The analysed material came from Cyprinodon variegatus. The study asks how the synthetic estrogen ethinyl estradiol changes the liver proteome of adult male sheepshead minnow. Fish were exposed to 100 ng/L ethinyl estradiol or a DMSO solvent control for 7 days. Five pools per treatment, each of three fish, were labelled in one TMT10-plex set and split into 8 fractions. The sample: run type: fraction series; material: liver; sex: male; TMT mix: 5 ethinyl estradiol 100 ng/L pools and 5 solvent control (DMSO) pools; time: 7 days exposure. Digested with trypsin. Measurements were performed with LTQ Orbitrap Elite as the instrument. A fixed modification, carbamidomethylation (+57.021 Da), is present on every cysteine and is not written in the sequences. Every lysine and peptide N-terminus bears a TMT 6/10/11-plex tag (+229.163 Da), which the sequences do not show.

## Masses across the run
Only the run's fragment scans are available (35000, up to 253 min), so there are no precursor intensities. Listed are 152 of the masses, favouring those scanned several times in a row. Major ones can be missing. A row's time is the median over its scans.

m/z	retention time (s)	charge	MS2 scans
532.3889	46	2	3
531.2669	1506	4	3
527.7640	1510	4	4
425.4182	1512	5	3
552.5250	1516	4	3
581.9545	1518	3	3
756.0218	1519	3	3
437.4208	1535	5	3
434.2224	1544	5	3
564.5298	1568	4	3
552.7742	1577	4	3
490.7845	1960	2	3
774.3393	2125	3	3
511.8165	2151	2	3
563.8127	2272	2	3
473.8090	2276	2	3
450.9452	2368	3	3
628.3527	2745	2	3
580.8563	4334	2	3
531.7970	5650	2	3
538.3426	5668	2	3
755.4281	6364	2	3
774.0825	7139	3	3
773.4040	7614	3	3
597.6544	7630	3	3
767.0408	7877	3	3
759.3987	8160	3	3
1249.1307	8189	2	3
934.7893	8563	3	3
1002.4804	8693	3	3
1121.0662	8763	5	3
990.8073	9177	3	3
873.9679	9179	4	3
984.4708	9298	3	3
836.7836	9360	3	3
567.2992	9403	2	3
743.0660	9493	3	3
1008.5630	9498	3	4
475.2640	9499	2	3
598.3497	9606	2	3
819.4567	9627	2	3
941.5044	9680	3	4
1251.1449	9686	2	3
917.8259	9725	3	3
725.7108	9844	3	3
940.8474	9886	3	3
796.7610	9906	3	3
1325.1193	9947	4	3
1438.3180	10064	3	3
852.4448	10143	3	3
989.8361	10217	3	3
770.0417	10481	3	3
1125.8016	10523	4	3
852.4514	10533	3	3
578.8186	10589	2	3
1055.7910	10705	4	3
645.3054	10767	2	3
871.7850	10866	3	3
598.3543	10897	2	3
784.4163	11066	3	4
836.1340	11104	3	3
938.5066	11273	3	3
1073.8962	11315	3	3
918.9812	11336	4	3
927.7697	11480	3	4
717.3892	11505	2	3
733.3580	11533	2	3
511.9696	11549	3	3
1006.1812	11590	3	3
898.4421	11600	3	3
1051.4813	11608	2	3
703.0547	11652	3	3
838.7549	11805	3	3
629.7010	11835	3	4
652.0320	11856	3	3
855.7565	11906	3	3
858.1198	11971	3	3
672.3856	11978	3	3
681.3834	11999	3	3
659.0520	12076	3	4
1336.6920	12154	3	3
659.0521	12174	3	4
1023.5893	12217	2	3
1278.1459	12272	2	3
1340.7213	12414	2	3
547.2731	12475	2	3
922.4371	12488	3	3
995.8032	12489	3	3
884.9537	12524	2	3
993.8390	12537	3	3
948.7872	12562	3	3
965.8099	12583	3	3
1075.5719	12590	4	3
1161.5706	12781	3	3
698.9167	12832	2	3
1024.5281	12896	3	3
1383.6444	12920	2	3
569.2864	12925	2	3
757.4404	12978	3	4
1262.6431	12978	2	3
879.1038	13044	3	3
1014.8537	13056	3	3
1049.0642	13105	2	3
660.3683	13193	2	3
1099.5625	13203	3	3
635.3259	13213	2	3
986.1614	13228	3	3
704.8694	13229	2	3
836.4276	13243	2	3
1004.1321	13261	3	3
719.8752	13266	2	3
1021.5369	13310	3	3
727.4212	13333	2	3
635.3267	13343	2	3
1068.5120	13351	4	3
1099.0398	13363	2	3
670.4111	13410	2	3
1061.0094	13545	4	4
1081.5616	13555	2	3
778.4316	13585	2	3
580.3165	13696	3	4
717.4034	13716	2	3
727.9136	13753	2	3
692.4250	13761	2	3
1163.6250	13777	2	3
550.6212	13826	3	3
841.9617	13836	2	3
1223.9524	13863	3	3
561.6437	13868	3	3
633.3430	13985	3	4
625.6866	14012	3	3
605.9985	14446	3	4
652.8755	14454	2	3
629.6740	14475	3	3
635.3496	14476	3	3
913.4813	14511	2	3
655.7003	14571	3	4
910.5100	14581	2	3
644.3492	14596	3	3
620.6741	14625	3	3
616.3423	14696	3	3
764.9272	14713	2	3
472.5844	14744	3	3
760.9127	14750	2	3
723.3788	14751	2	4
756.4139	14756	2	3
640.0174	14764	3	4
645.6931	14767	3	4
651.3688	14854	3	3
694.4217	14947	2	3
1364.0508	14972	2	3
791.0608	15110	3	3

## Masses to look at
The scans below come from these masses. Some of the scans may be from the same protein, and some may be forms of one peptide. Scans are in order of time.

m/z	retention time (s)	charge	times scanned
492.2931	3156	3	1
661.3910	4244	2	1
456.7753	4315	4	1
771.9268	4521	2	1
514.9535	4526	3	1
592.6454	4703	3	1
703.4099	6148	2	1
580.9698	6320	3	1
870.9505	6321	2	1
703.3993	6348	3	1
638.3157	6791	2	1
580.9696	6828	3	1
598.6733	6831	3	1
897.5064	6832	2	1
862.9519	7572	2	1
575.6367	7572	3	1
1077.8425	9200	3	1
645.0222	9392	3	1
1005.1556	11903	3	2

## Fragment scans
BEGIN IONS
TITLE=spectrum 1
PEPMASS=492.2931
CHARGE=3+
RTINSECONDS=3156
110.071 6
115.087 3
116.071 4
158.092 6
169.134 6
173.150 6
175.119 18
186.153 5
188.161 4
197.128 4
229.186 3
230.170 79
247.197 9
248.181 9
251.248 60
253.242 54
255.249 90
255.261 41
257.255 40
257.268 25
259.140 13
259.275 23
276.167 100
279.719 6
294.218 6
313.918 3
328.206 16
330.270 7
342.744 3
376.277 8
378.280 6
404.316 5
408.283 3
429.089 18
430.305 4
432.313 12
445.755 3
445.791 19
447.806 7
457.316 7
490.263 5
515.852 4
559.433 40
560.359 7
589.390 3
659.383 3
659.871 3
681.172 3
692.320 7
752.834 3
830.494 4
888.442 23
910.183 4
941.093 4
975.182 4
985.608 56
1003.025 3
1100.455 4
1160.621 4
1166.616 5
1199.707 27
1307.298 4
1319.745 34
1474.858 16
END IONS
Rank 1: KPVSDVDTR, probability 0.99
From: Fibronectin (A0A3Q2DZW3)
Peak annotations: 158.092 y1-NH3 | 175.119 y1 | 230.170 whole tag | 259.140 y2-NH3 | 276.167 y2 | 294.218 b1^2 | 342.744 b2^2 | 490.263 y4 | 559.433 a1 | 692.320 y6 | 888.442 y8 | 985.608 b5 | 1199.707 b7 | 1474.858 precursor

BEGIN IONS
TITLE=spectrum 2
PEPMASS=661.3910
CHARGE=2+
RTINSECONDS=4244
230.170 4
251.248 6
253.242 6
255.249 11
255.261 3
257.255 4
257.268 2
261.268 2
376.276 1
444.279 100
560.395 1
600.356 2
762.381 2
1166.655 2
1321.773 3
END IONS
Rank 1: TSAASDLAK, probability 0.90
From: PROP1-like PPR domain-containing protein (A0A3Q2E421)
Peak annotations: 230.170 whole tag | 376.276 y1 | 560.395 y3 | 762.381 b6 | 1321.773 precursor

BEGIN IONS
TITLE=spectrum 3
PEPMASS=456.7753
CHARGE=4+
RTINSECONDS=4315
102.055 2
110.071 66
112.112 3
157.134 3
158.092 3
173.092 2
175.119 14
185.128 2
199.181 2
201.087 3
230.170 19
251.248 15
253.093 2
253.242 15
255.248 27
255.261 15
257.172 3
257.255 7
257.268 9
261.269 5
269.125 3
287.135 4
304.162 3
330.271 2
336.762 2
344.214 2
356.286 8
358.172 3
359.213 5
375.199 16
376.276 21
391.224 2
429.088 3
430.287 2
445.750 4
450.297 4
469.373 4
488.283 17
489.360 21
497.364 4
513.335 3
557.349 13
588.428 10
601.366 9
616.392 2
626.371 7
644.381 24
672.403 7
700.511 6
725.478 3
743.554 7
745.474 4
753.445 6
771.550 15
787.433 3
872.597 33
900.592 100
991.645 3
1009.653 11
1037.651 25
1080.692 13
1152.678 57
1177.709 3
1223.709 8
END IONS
Rank 1: LKAEHDALIAER, probability 0.99
From: threonine--tRNA ligase (A0A3Q2CWQ3)
Peak annotations: 102.055 E immonium | 110.071 H immonium | 157.134 internal-AL-CO | 158.092 y1-NH3 | 173.092 internal-AE-CO | 175.119 y1 | 185.128 internal-AL | 201.087 internal-AE | 230.170 whole tag | 253.093 internal-HD | 287.135 y2-NH3 | 304.162 y2 | 358.172 y3-NH3 | 375.199 y3 | 488.283 y4 | 601.366 y5 | 672.403 y6 | 700.511 b2 | 743.554 a3 | 771.550 b3 | 787.433 y7 | 872.597 a4 | 900.592 b4 | 1009.653 a5 | 1037.651 b5 | 1152.678 b6 | 1223.709 b7

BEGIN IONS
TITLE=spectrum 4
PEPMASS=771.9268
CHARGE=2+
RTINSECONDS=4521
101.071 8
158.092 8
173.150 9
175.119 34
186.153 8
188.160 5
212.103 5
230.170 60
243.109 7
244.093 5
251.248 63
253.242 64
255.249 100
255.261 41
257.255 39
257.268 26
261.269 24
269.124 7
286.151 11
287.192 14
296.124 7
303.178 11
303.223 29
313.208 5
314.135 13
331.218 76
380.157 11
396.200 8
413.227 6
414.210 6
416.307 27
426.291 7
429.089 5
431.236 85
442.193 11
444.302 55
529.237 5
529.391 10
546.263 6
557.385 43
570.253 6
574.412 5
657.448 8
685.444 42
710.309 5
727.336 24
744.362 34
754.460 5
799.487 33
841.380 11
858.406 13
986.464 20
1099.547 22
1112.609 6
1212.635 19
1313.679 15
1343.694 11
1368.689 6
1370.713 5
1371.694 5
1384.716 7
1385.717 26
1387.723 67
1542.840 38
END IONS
Rank 1: TIIQNPTDQQR, probability 0.99
From: Proliferation-associated 2G4, b (A0A3Q2CZB4)
Peak annotations: 101.071 Q immonium | 158.092 y1-NH3 | 175.119 y1 | 212.103 internal-NP | 230.170 whole tag | 243.109 internal-QN | 244.093 internal-DQ | 286.151 y2-NH3 | 296.124 internal-PTD-H2O | 303.178 y2 | 303.223 a1 | 314.135 internal-PTD | 331.218 b1 | 413.227 y3-H2O | 414.210 y3-NH3 | 416.307 a2 | 426.291 b2-H2O | 431.236 y3 | 442.193 internal-PTDQ | 444.302 b2 | 529.237 y4-NH3 | 529.391 a3 | 546.263 y4 | 557.385 b3 | 570.253 internal-PTDQQ | 657.448 a4 | 685.444 b4 | 727.336 y6-NH3 | 744.362 y6 | 799.487 b5 | 841.380 y7-NH3 | 858.406 y7 | 986.464 y8 | 1099.547 y9 | 1112.609 b8 | 1212.635 y10 | 1542.840 precursor

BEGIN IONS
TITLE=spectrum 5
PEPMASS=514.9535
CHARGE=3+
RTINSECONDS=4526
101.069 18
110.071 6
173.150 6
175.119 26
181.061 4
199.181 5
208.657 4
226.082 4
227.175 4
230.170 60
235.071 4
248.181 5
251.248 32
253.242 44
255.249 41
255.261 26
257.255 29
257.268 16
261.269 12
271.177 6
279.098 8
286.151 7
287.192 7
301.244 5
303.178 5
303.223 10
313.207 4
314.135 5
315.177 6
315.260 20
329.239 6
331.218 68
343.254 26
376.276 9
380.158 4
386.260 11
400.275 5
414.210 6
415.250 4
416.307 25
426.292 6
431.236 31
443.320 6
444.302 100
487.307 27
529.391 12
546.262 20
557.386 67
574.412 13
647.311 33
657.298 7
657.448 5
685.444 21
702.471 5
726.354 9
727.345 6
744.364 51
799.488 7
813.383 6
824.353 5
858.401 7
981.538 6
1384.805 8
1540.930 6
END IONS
Same neutral mass as scan 4, in a different charge state and at about the same time. The peaks in common include scan 4's b4, b5, y1, y2, y3, y4, y6 and y7.
Rank 1: TIIQNPTDQQR, probability 0.99
From: Proliferation-associated 2G4, b (A0A3Q2CZB4)
Peak annotations: 101.069 Q immonium | 175.119 y1 | 199.181 internal-II-CO | 227.175 internal-II | 230.170 whole tag | 286.151 y2-NH3 | 303.178 y2 | 303.223 a1 | 314.135 internal-PTD | 331.218 b1 | 414.210 y3-NH3 | 416.307 a2 | 426.292 b2-H2O | 431.236 y3 | 444.302 b2 | 529.391 a3 | 546.262 y4 | 557.386 b3 | 647.311 y5 | 657.448 a4 | 685.444 b4 | 726.354 y6-H2O | 744.364 y6 | 799.488 b5 | 858.401 y7

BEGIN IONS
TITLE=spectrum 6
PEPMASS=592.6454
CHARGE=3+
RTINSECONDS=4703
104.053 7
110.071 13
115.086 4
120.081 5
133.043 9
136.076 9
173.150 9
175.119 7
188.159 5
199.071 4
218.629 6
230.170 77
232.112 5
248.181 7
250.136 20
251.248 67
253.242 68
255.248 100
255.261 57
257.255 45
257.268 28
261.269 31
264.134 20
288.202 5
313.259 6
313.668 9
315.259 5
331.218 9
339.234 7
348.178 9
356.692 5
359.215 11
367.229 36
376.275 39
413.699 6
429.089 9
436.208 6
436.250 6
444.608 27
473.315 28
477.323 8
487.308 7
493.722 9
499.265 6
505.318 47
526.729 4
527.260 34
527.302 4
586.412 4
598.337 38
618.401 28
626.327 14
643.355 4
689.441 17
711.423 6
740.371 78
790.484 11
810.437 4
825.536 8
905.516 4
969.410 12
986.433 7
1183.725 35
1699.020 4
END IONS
Rank 1: HCVNMDTALEK, probability 0.99
From: PROP1-like PPR domain-containing protein (A0A3Q2E421)
Peak annotations: 104.053 M immonium | 110.071 H immonium | 133.043 C(cam) immonium | 230.170 whole tag | 264.134 b2^2 | 313.668 b3^2 | 339.234 a1 | 367.229 b1 | 376.275 y1 | 436.208 b5^2 | 487.308 y2-H2O | 493.722 b6^2 | 499.265 a2 | 505.318 y2 | 527.260 b2 | 598.337 a3 | 618.401 y3 | 626.327 b3 | 689.441 y4 | 740.371 b4 | 790.484 y5 | 905.516 y6 | 969.410 b6-NH3 | 986.433 b6

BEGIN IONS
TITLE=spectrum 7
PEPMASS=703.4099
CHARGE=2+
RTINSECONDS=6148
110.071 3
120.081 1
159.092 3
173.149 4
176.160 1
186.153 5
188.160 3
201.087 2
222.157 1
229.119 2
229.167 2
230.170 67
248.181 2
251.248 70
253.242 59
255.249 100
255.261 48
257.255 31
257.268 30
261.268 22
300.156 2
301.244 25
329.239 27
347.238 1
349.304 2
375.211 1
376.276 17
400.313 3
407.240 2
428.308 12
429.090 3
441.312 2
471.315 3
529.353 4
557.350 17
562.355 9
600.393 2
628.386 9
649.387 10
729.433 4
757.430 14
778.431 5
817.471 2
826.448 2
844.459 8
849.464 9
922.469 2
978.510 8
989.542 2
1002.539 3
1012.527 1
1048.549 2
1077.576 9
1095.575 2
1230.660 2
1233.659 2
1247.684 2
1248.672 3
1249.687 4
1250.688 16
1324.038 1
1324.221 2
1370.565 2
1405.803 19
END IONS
Rank 1: VVEAESWK, probability 0.99
From: threonine--tRNA ligase (A0A3Q2CWQ3)
Peak annotations: 159.092 W immonium | 230.170 whole tag | 300.156 internal-VEA | 301.244 a1 | 329.239 b1 | 376.276 y1 | 400.313 a2 | 428.308 b2 | 529.353 a3 | 557.350 b3 | 562.355 y2 | 600.393 a4 | 628.386 b4 | 649.387 y3 | 729.433 a5 | 757.430 b5 | 778.431 y4 | 826.448 b6-H2O | 844.459 b6 | 849.464 y5 | 978.510 y6 | 1012.527 b7-H2O | 1077.576 y7 | 1405.803 precursor

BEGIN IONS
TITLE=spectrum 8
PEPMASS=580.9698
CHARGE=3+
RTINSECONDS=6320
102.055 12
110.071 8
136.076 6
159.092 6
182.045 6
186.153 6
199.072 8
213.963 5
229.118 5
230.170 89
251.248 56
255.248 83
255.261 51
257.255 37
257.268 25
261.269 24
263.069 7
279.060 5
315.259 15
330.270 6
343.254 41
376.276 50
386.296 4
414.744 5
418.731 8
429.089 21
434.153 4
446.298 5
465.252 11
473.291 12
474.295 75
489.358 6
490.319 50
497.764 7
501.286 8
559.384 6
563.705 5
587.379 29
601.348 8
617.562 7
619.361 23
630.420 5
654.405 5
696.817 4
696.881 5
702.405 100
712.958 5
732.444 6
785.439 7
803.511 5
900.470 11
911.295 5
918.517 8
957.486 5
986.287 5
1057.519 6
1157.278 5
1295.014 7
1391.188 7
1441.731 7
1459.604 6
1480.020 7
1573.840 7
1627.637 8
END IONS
Rank 1: LMLDM[Oxidation]DGTENK, probability 0.99
From: phosphopyruvate hydratase (A0A3Q2CIT6)
Peak annotations: 102.055 E immonium | 230.170 whole tag | 315.259 a1 | 343.254 b1 | 376.276 y1 | 446.298 a2 | 473.291 y2-NH3 | 474.295 b2 | 490.319 y2 | 559.384 a3 | 587.379 b3 | 601.348 y3-H2O | 619.361 y3 | 702.405 b4 | 785.439 b5-CH4SO | 900.470 b6-CH4SO | 957.486 b7-CH4SO

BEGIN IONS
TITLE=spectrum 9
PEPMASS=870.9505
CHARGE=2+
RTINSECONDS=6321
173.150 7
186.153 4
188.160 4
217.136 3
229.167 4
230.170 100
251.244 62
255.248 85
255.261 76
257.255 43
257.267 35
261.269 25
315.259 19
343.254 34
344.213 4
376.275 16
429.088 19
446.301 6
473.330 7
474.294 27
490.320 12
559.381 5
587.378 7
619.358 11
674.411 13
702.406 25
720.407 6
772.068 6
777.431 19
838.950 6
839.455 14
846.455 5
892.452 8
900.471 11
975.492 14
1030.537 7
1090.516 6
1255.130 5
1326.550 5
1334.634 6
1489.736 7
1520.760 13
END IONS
Same neutral mass as scan 8, in a different charge state and at about the same time. Shared peaks include that scan's b1, b2, b3, b4, y1, y2 and y3.
Rank 1: LMLDM[Oxidation]DGTENK, probability 0.99
From: phosphopyruvate hydratase (A0A3Q2CIT6)
Peak annotations: 230.170 whole tag | 315.259 a1 | 343.254 b1 | 376.275 y1 | 446.301 a2 | 474.294 b2 | 490.320 y2 | 559.381 a3 | 587.378 b3 | 619.358 y3 | 674.411 a4 | 702.406 b4 | 720.407 y4 | 777.431 y5 | 838.950 precursor-CH4SO^2 | 892.452 y6 | 900.471 b6-CH4SO | 975.492 y7-CH4SO | 1090.516 y8-CH4SO

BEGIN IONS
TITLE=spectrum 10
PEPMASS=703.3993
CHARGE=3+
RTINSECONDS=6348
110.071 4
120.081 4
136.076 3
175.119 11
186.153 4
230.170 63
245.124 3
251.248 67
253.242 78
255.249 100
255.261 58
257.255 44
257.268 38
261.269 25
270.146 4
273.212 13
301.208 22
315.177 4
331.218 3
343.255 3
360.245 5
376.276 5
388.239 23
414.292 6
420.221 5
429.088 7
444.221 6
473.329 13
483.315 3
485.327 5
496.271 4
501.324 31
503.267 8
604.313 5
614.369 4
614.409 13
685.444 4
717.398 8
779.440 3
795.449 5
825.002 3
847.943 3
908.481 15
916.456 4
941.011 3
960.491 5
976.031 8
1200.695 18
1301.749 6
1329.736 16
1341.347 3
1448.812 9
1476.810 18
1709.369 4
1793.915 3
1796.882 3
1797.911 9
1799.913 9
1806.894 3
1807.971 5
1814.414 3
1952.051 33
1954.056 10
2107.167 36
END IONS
Rank 1: ALAEGKGDEFLVGTSR, probability 0.99
From: EMAP like 4 (A0A3Q2CQF3)
Peak annotations: 120.081 F immonium | 175.119 y1 | 230.170 whole tag | 245.124 y2-NH3 | 273.212 a1 | 301.208 b1 | 414.292 b2 | 420.221 y4 | 485.327 b3 | 614.369 b4 | 779.440 y7 | 795.449 b11^2 | 847.943 y14^2 | 908.481 y8 | 1200.695 b8 | 1301.749 a9 | 1329.736 b9 | 1448.812 a10 | 1476.810 b10 | 1807.971 y15

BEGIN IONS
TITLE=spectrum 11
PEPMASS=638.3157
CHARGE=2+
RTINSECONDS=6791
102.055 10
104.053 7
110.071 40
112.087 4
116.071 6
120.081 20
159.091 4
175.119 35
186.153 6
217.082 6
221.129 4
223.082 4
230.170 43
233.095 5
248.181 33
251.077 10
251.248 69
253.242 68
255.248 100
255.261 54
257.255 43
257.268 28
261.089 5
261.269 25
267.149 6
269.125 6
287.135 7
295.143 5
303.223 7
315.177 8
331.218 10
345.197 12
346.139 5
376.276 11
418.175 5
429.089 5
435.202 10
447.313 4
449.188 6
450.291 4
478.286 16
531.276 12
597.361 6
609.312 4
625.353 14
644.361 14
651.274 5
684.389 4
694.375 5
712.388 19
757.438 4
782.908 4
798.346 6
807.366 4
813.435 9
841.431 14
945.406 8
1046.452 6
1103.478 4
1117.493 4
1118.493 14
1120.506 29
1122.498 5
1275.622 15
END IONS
Rank 1: TFFSEMER, probability 0.99
From: Proliferation-associated 2G4, b (A0A3Q2CZB4)
Peak annotations: 102.055 E immonium | 104.053 M immonium | 112.087 R-NH3 immonium | 120.081 F immonium | 175.119 y1 | 230.170 whole tag | 287.135 y2-NH3 | 303.223 a1 | 331.218 b1 | 418.175 y3-NH3 | 435.202 y3 | 450.291 a2 | 478.286 b2 | 597.361 a3 | 625.353 b3 | 651.274 y5 | 684.389 a4 | 694.375 b4-H2O | 712.388 b4 | 798.346 y6 | 813.435 a5 | 841.431 b5 | 945.406 y7 | 1275.622 precursor

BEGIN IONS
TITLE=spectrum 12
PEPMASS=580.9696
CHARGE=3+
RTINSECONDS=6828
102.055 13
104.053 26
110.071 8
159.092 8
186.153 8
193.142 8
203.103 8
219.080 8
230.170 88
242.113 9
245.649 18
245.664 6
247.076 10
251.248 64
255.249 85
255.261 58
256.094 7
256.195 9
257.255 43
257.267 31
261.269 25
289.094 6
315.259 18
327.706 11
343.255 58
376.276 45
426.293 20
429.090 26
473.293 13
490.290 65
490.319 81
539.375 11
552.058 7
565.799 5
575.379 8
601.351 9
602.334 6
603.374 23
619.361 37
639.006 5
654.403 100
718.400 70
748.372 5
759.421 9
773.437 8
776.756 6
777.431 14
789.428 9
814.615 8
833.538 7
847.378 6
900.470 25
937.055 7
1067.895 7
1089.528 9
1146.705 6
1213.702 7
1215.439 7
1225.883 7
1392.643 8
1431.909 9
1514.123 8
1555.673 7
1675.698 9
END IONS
The same neutral mass as scan 9, at another charge, but 8 min later. A modification may sit on another residue here, which would move the fragments between the two sites. Recurring here: scan 9's b1, y1, y2, y3 and y5.
Rank 1: LM[Oxidation]LDMDGTENK, probability 0.99
From: phosphopyruvate hydratase (A0A3Q2CIT6)
Peak annotations: 102.055 E immonium | 104.053 M immonium | 230.170 whole tag | 245.664 y2^2 | 315.259 a1 | 343.255 b1 | 376.276 y1 | 426.293 b2-CH4SO | 473.293 y2-NH3 | 490.290 b2 | 490.319 y2 | 539.375 b3-CH4SO | 575.379 a3 | 601.351 y3-H2O | 602.334 y3-NH3 | 603.374 b3 | 619.361 y3 | 654.403 b4-CH4SO | 718.400 b4 | 759.421 y5-H2O | 777.431 y5 | 900.470 b6-CH4SO

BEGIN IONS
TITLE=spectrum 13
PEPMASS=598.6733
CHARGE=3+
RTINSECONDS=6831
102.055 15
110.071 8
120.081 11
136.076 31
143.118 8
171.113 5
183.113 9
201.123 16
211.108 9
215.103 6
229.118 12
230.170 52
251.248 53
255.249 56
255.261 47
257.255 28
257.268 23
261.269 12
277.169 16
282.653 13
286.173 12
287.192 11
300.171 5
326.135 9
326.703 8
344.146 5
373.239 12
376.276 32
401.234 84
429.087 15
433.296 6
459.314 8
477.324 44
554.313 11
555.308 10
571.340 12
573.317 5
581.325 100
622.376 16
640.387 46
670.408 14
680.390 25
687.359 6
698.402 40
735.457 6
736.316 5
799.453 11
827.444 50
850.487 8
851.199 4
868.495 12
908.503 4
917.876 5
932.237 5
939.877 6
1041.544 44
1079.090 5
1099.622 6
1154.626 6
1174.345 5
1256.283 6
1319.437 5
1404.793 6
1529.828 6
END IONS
Rank 1: GNPTVEVDLYTK, probability 0.99
From: phosphopyruvate hydratase (A0A3Q2CIT6)
Peak annotations: 102.055 E immonium | 136.076 Y immonium | 183.113 internal-TV-H2O | 201.123 internal-TV | 211.108 internal-VE-H2O | 215.103 internal-VD | 229.118 internal-VE | 230.170 whole tag | 287.192 b1 | 326.135 internal-EVD-H2O | 344.146 internal-EVD | 373.239 a2 | 376.276 y1 | 401.234 b2 | 459.314 y2-H2O | 477.324 y2 | 581.325 b4-H2O | 622.376 y3-H2O | 640.387 y3 | 670.408 a5 | 680.390 b5-H2O | 698.402 b5 | 735.457 y4-H2O | 799.453 a6 | 827.444 b6 | 850.487 y5-H2O | 868.495 y5 | 908.503 b7-H2O | 1041.544 b8 | 1154.626 b9

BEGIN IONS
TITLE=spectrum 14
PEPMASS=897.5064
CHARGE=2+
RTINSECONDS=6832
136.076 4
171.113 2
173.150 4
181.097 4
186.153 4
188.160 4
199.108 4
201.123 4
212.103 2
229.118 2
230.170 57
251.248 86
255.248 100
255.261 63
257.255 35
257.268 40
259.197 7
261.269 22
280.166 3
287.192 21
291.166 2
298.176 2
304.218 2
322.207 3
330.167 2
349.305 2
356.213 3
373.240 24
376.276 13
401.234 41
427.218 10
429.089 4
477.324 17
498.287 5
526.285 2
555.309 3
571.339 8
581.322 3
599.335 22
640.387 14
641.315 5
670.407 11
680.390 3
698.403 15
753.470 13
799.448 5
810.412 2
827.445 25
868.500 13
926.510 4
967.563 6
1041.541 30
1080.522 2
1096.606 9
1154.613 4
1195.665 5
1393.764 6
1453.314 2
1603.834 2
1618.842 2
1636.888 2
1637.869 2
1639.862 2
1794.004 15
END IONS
Same neutral mass as scan 13, at another charge and at about the same time. The peaks in common include that scan's b2, b5, b6, b8, y1, y2, y3 and y5.
Rank 1: GNPTVEVDLYTK, probability 0.99
From: phosphopyruvate hydratase (A0A3Q2CIT6)
Peak annotations: 136.076 Y immonium | 230.170 whole tag | 259.197 a1 | 280.166 internal-PTV-H2O | 287.192 b1 | 298.176 internal-PTV | 330.167 internal-TVE | 373.240 a2 | 376.276 y1 | 401.234 b2 | 427.218 internal-PTVE | 477.324 y2 | 498.287 b3 | 526.285 internal-PTVEV | 571.339 a4 | 581.322 b4-H2O | 599.335 b4 | 640.387 y3 | 641.315 internal-PTVEVD | 670.407 a5 | 680.390 b5-H2O | 698.403 b5 | 753.470 y4 | 799.448 a6 | 810.412 b6-NH3 | 827.445 b6 | 868.500 y5 | 926.510 b7 | 967.563 y6 | 1041.541 b8 | 1096.606 y7 | 1393.764 y10 | 1794.004 precursor

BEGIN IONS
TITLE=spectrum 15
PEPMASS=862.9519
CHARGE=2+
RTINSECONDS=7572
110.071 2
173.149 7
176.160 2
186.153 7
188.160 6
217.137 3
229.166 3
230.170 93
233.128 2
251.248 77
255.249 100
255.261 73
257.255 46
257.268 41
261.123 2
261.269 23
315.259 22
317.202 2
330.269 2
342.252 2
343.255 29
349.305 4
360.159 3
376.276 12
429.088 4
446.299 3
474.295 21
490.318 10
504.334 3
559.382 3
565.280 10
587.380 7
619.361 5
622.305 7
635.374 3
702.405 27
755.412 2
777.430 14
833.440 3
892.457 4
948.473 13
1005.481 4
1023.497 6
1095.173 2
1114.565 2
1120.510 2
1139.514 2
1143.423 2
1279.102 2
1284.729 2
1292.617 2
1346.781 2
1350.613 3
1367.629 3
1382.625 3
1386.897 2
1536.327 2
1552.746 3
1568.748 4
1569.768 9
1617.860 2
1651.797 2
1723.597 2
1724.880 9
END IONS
Against scan 9, this peptide measures about 16.00 Da lighter. The peaks in common include scan 9's b2, b3, b4, y1, y2, y3, y5 and y6.
Rank 1: LMLDMDGTENK, probability 0.99
From: phosphopyruvate hydratase (A0A3Q2CIT6)
Peak annotations: 230.170 whole tag | 315.259 a1 | 343.255 b1 | 360.159 internal-MLD | 376.276 y1 | 446.299 a2 | 474.295 b2 | 490.318 y2 | 559.382 a3 | 587.380 b3 | 619.361 y3 | 702.405 b4 | 777.430 y5 | 833.440 b5 | 892.457 y6 | 948.473 b6 | 1023.497 y7 | 1120.510 y8-H2O

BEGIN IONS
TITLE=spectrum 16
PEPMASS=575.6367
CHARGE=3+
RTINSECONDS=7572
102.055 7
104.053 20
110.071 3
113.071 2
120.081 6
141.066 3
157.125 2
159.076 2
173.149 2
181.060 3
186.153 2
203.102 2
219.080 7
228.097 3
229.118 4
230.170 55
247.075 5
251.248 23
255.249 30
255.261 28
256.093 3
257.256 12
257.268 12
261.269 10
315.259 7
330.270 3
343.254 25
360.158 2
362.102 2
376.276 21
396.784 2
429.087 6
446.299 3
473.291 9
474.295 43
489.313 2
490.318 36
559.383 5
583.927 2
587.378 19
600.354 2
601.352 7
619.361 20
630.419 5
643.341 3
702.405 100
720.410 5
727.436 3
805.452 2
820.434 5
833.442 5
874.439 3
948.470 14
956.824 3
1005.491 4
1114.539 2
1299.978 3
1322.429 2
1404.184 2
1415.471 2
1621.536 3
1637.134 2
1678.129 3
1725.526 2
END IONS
Same neutral mass as scan 15, in a different charge state and at about the same time. The peaks in common include scan 15's b2, b3, b4, b5, b6, y1, y2 and y3.
Rank 1: LMLDMDGTENK, probability 0.99
From: phosphopyruvate hydratase (A0A3Q2CIT6)
Peak annotations: 102.055 E immonium | 104.053 M immonium | 141.066 internal-GT-H2O | 159.076 internal-GT | 219.080 internal-DM-CO | 229.118 internal-LD | 230.170 whole tag | 247.075 internal-DM | 315.259 a1 | 343.254 b1 | 360.158 internal-MLD | 362.102 internal-DMD | 376.276 y1 | 446.299 a2 | 473.291 y2-NH3 | 474.295 b2 | 490.318 y2 | 559.383 a3 | 587.378 b3 | 601.352 y3-H2O | 619.361 y3 | 702.405 b4 | 720.410 y4 | 805.452 a5 | 833.442 b5 | 874.439 y6-H2O | 948.470 b6 | 1005.491 b7

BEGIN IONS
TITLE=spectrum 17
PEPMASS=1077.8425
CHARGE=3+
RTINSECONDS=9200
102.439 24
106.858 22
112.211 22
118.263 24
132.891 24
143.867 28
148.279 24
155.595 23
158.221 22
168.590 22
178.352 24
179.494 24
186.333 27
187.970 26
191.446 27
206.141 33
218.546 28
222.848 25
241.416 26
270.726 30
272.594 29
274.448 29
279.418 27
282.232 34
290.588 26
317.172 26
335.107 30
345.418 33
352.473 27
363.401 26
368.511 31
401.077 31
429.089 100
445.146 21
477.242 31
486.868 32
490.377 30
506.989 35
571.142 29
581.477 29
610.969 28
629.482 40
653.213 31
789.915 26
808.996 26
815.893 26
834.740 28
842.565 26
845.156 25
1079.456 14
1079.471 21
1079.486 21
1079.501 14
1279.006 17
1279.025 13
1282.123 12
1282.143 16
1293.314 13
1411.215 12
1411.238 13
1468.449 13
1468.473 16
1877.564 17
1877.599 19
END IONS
Rank 1: unassigned

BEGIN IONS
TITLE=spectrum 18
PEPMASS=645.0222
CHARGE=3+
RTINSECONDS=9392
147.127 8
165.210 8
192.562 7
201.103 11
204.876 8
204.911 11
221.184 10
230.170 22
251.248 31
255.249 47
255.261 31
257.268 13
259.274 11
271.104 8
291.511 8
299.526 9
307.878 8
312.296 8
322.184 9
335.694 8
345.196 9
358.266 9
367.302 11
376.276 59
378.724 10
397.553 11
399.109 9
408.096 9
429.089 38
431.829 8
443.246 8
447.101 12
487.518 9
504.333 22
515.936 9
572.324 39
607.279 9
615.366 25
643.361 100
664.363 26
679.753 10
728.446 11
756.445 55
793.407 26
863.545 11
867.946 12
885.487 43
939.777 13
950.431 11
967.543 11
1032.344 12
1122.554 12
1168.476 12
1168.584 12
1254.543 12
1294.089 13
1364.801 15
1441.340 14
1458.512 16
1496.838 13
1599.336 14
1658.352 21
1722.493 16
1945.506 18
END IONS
Rank 1: DVAGALEAALECQK, probability 0.99
From: PROP1-like PPR domain-containing protein (A0A3Q2E421)
Peak annotations: 230.170 whole tag | 345.196 b1 | 358.266 y1-H2O | 376.276 y1 | 504.333 y2 | 572.324 b4 | 615.366 a5 | 643.361 b5 | 664.363 y3 | 728.446 a6 | 756.445 b6 | 793.407 y4 | 885.487 b7

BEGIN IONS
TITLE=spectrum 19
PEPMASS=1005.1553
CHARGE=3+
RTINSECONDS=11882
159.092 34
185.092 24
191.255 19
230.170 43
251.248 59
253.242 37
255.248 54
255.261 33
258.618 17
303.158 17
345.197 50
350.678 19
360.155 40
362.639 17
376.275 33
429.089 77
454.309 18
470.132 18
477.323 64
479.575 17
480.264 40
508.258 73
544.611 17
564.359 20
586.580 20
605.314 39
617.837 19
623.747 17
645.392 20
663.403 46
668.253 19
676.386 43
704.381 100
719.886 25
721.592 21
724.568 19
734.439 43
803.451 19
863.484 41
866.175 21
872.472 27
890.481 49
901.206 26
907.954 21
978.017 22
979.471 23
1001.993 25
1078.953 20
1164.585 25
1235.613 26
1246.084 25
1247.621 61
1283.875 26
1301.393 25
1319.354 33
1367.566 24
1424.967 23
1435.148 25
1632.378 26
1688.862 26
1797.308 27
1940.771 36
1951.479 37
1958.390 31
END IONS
Rank 1: DYPVVSIEDPFDQDDWEAWTK, probability 0.99
From: phosphopyruvate hydratase (A0A3Q2CIT6)
Peak annotations: 159.092 W immonium | 230.170 whole tag | 345.197 b1 | 360.155 internal-DPF | 376.275 y1 | 477.323 y2 | 480.264 a2 | 508.258 b2 | 605.314 b3 | 645.392 y3-H2O | 663.403 y3 | 676.386 a4 | 704.381 b4 | 734.439 y4 | 803.451 b5 | 863.484 y5 | 872.472 b6-H2O | 890.481 b6 | 1164.585 y7 | 1247.621 b9

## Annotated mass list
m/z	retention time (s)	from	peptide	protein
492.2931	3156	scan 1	KPVSDVDTR	Fibronectin (A0A3Q2DZW3)
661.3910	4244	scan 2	TSAASDLAK	PROP1-like PPR domain-containing protein (A0A3Q2E421)
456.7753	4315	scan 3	LKAEHDALIAER	threonine--tRNA ligase (A0A3Q2CWQ3)
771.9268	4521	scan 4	TIIQNPTDQQR	Proliferation-associated 2G4, b (A0A3Q2CZB4)
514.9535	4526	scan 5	TIIQNPTDQQR	Proliferation-associated 2G4, b (A0A3Q2CZB4)
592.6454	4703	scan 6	HCVNMDTALEK	PROP1-like PPR domain-containing protein (A0A3Q2E421)
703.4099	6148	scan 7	VVEAESWK	threonine--tRNA ligase (A0A3Q2CWQ3)
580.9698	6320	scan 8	LMLDM[Oxidation]DGTENK	phosphopyruvate hydratase (A0A3Q2CIT6)
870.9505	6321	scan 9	LMLDM[Oxidation]DGTENK	phosphopyruvate hydratase (A0A3Q2CIT6)
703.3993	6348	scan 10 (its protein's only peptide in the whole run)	ALAEGKGDEFLVGTSR	EMAP like 4 (A0A3Q2CQF3) (rests on one peptide)
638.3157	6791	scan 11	TFFSEMER	Proliferation-associated 2G4, b (A0A3Q2CZB4)
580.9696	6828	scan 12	LM[Oxidation]LDMDGTENK	phosphopyruvate hydratase (A0A3Q2CIT6)
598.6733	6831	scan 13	GNPTVEVDLYTK	phosphopyruvate hydratase (A0A3Q2CIT6)
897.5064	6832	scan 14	GNPTVEVDLYTK	phosphopyruvate hydratase (A0A3Q2CIT6)
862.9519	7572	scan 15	LMLDMDGTENK	phosphopyruvate hydratase (A0A3Q2CIT6)
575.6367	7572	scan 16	LMLDMDGTENK	phosphopyruvate hydratase (A0A3Q2CIT6)
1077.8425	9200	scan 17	unknown	-
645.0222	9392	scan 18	DVAGALEAALECQK	PROP1-like PPR domain-containing protein (A0A3Q2E421)
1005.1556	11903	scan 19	DYPVVSIEDPFDQDDWEAWTK	phosphopyruvate hydratase (A0A3Q2CIT6)

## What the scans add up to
- Scans 2, 6 and 18: 3 peptides of PROP1-like PPR domain-containing protein (A0A3Q2E421). These scans cover residues 393-403, 528-536 and 857-870 of its 1421 residues.
- Scans 3 and 7: 2 peptides of threonine--tRNA ligase (A0A3Q2CWQ3). These scans cover residues 64-75 and 92-99 of its 723 residues.
- Scans 4, 5 and 11: 2 peptides of Proliferation-associated 2G4, b (A0A3Q2CZB4). These scans cover residues 200-210 and 264-271 of its 392 residues.
- Scans 8, 9, 12, 13, 14, 15, 16 and 19: 3 peptides of phosphopyruvate hydratase (A0A3Q2CIT6). These scans cover residues 16-27, 93-103 and 286-306 of its 432 residues.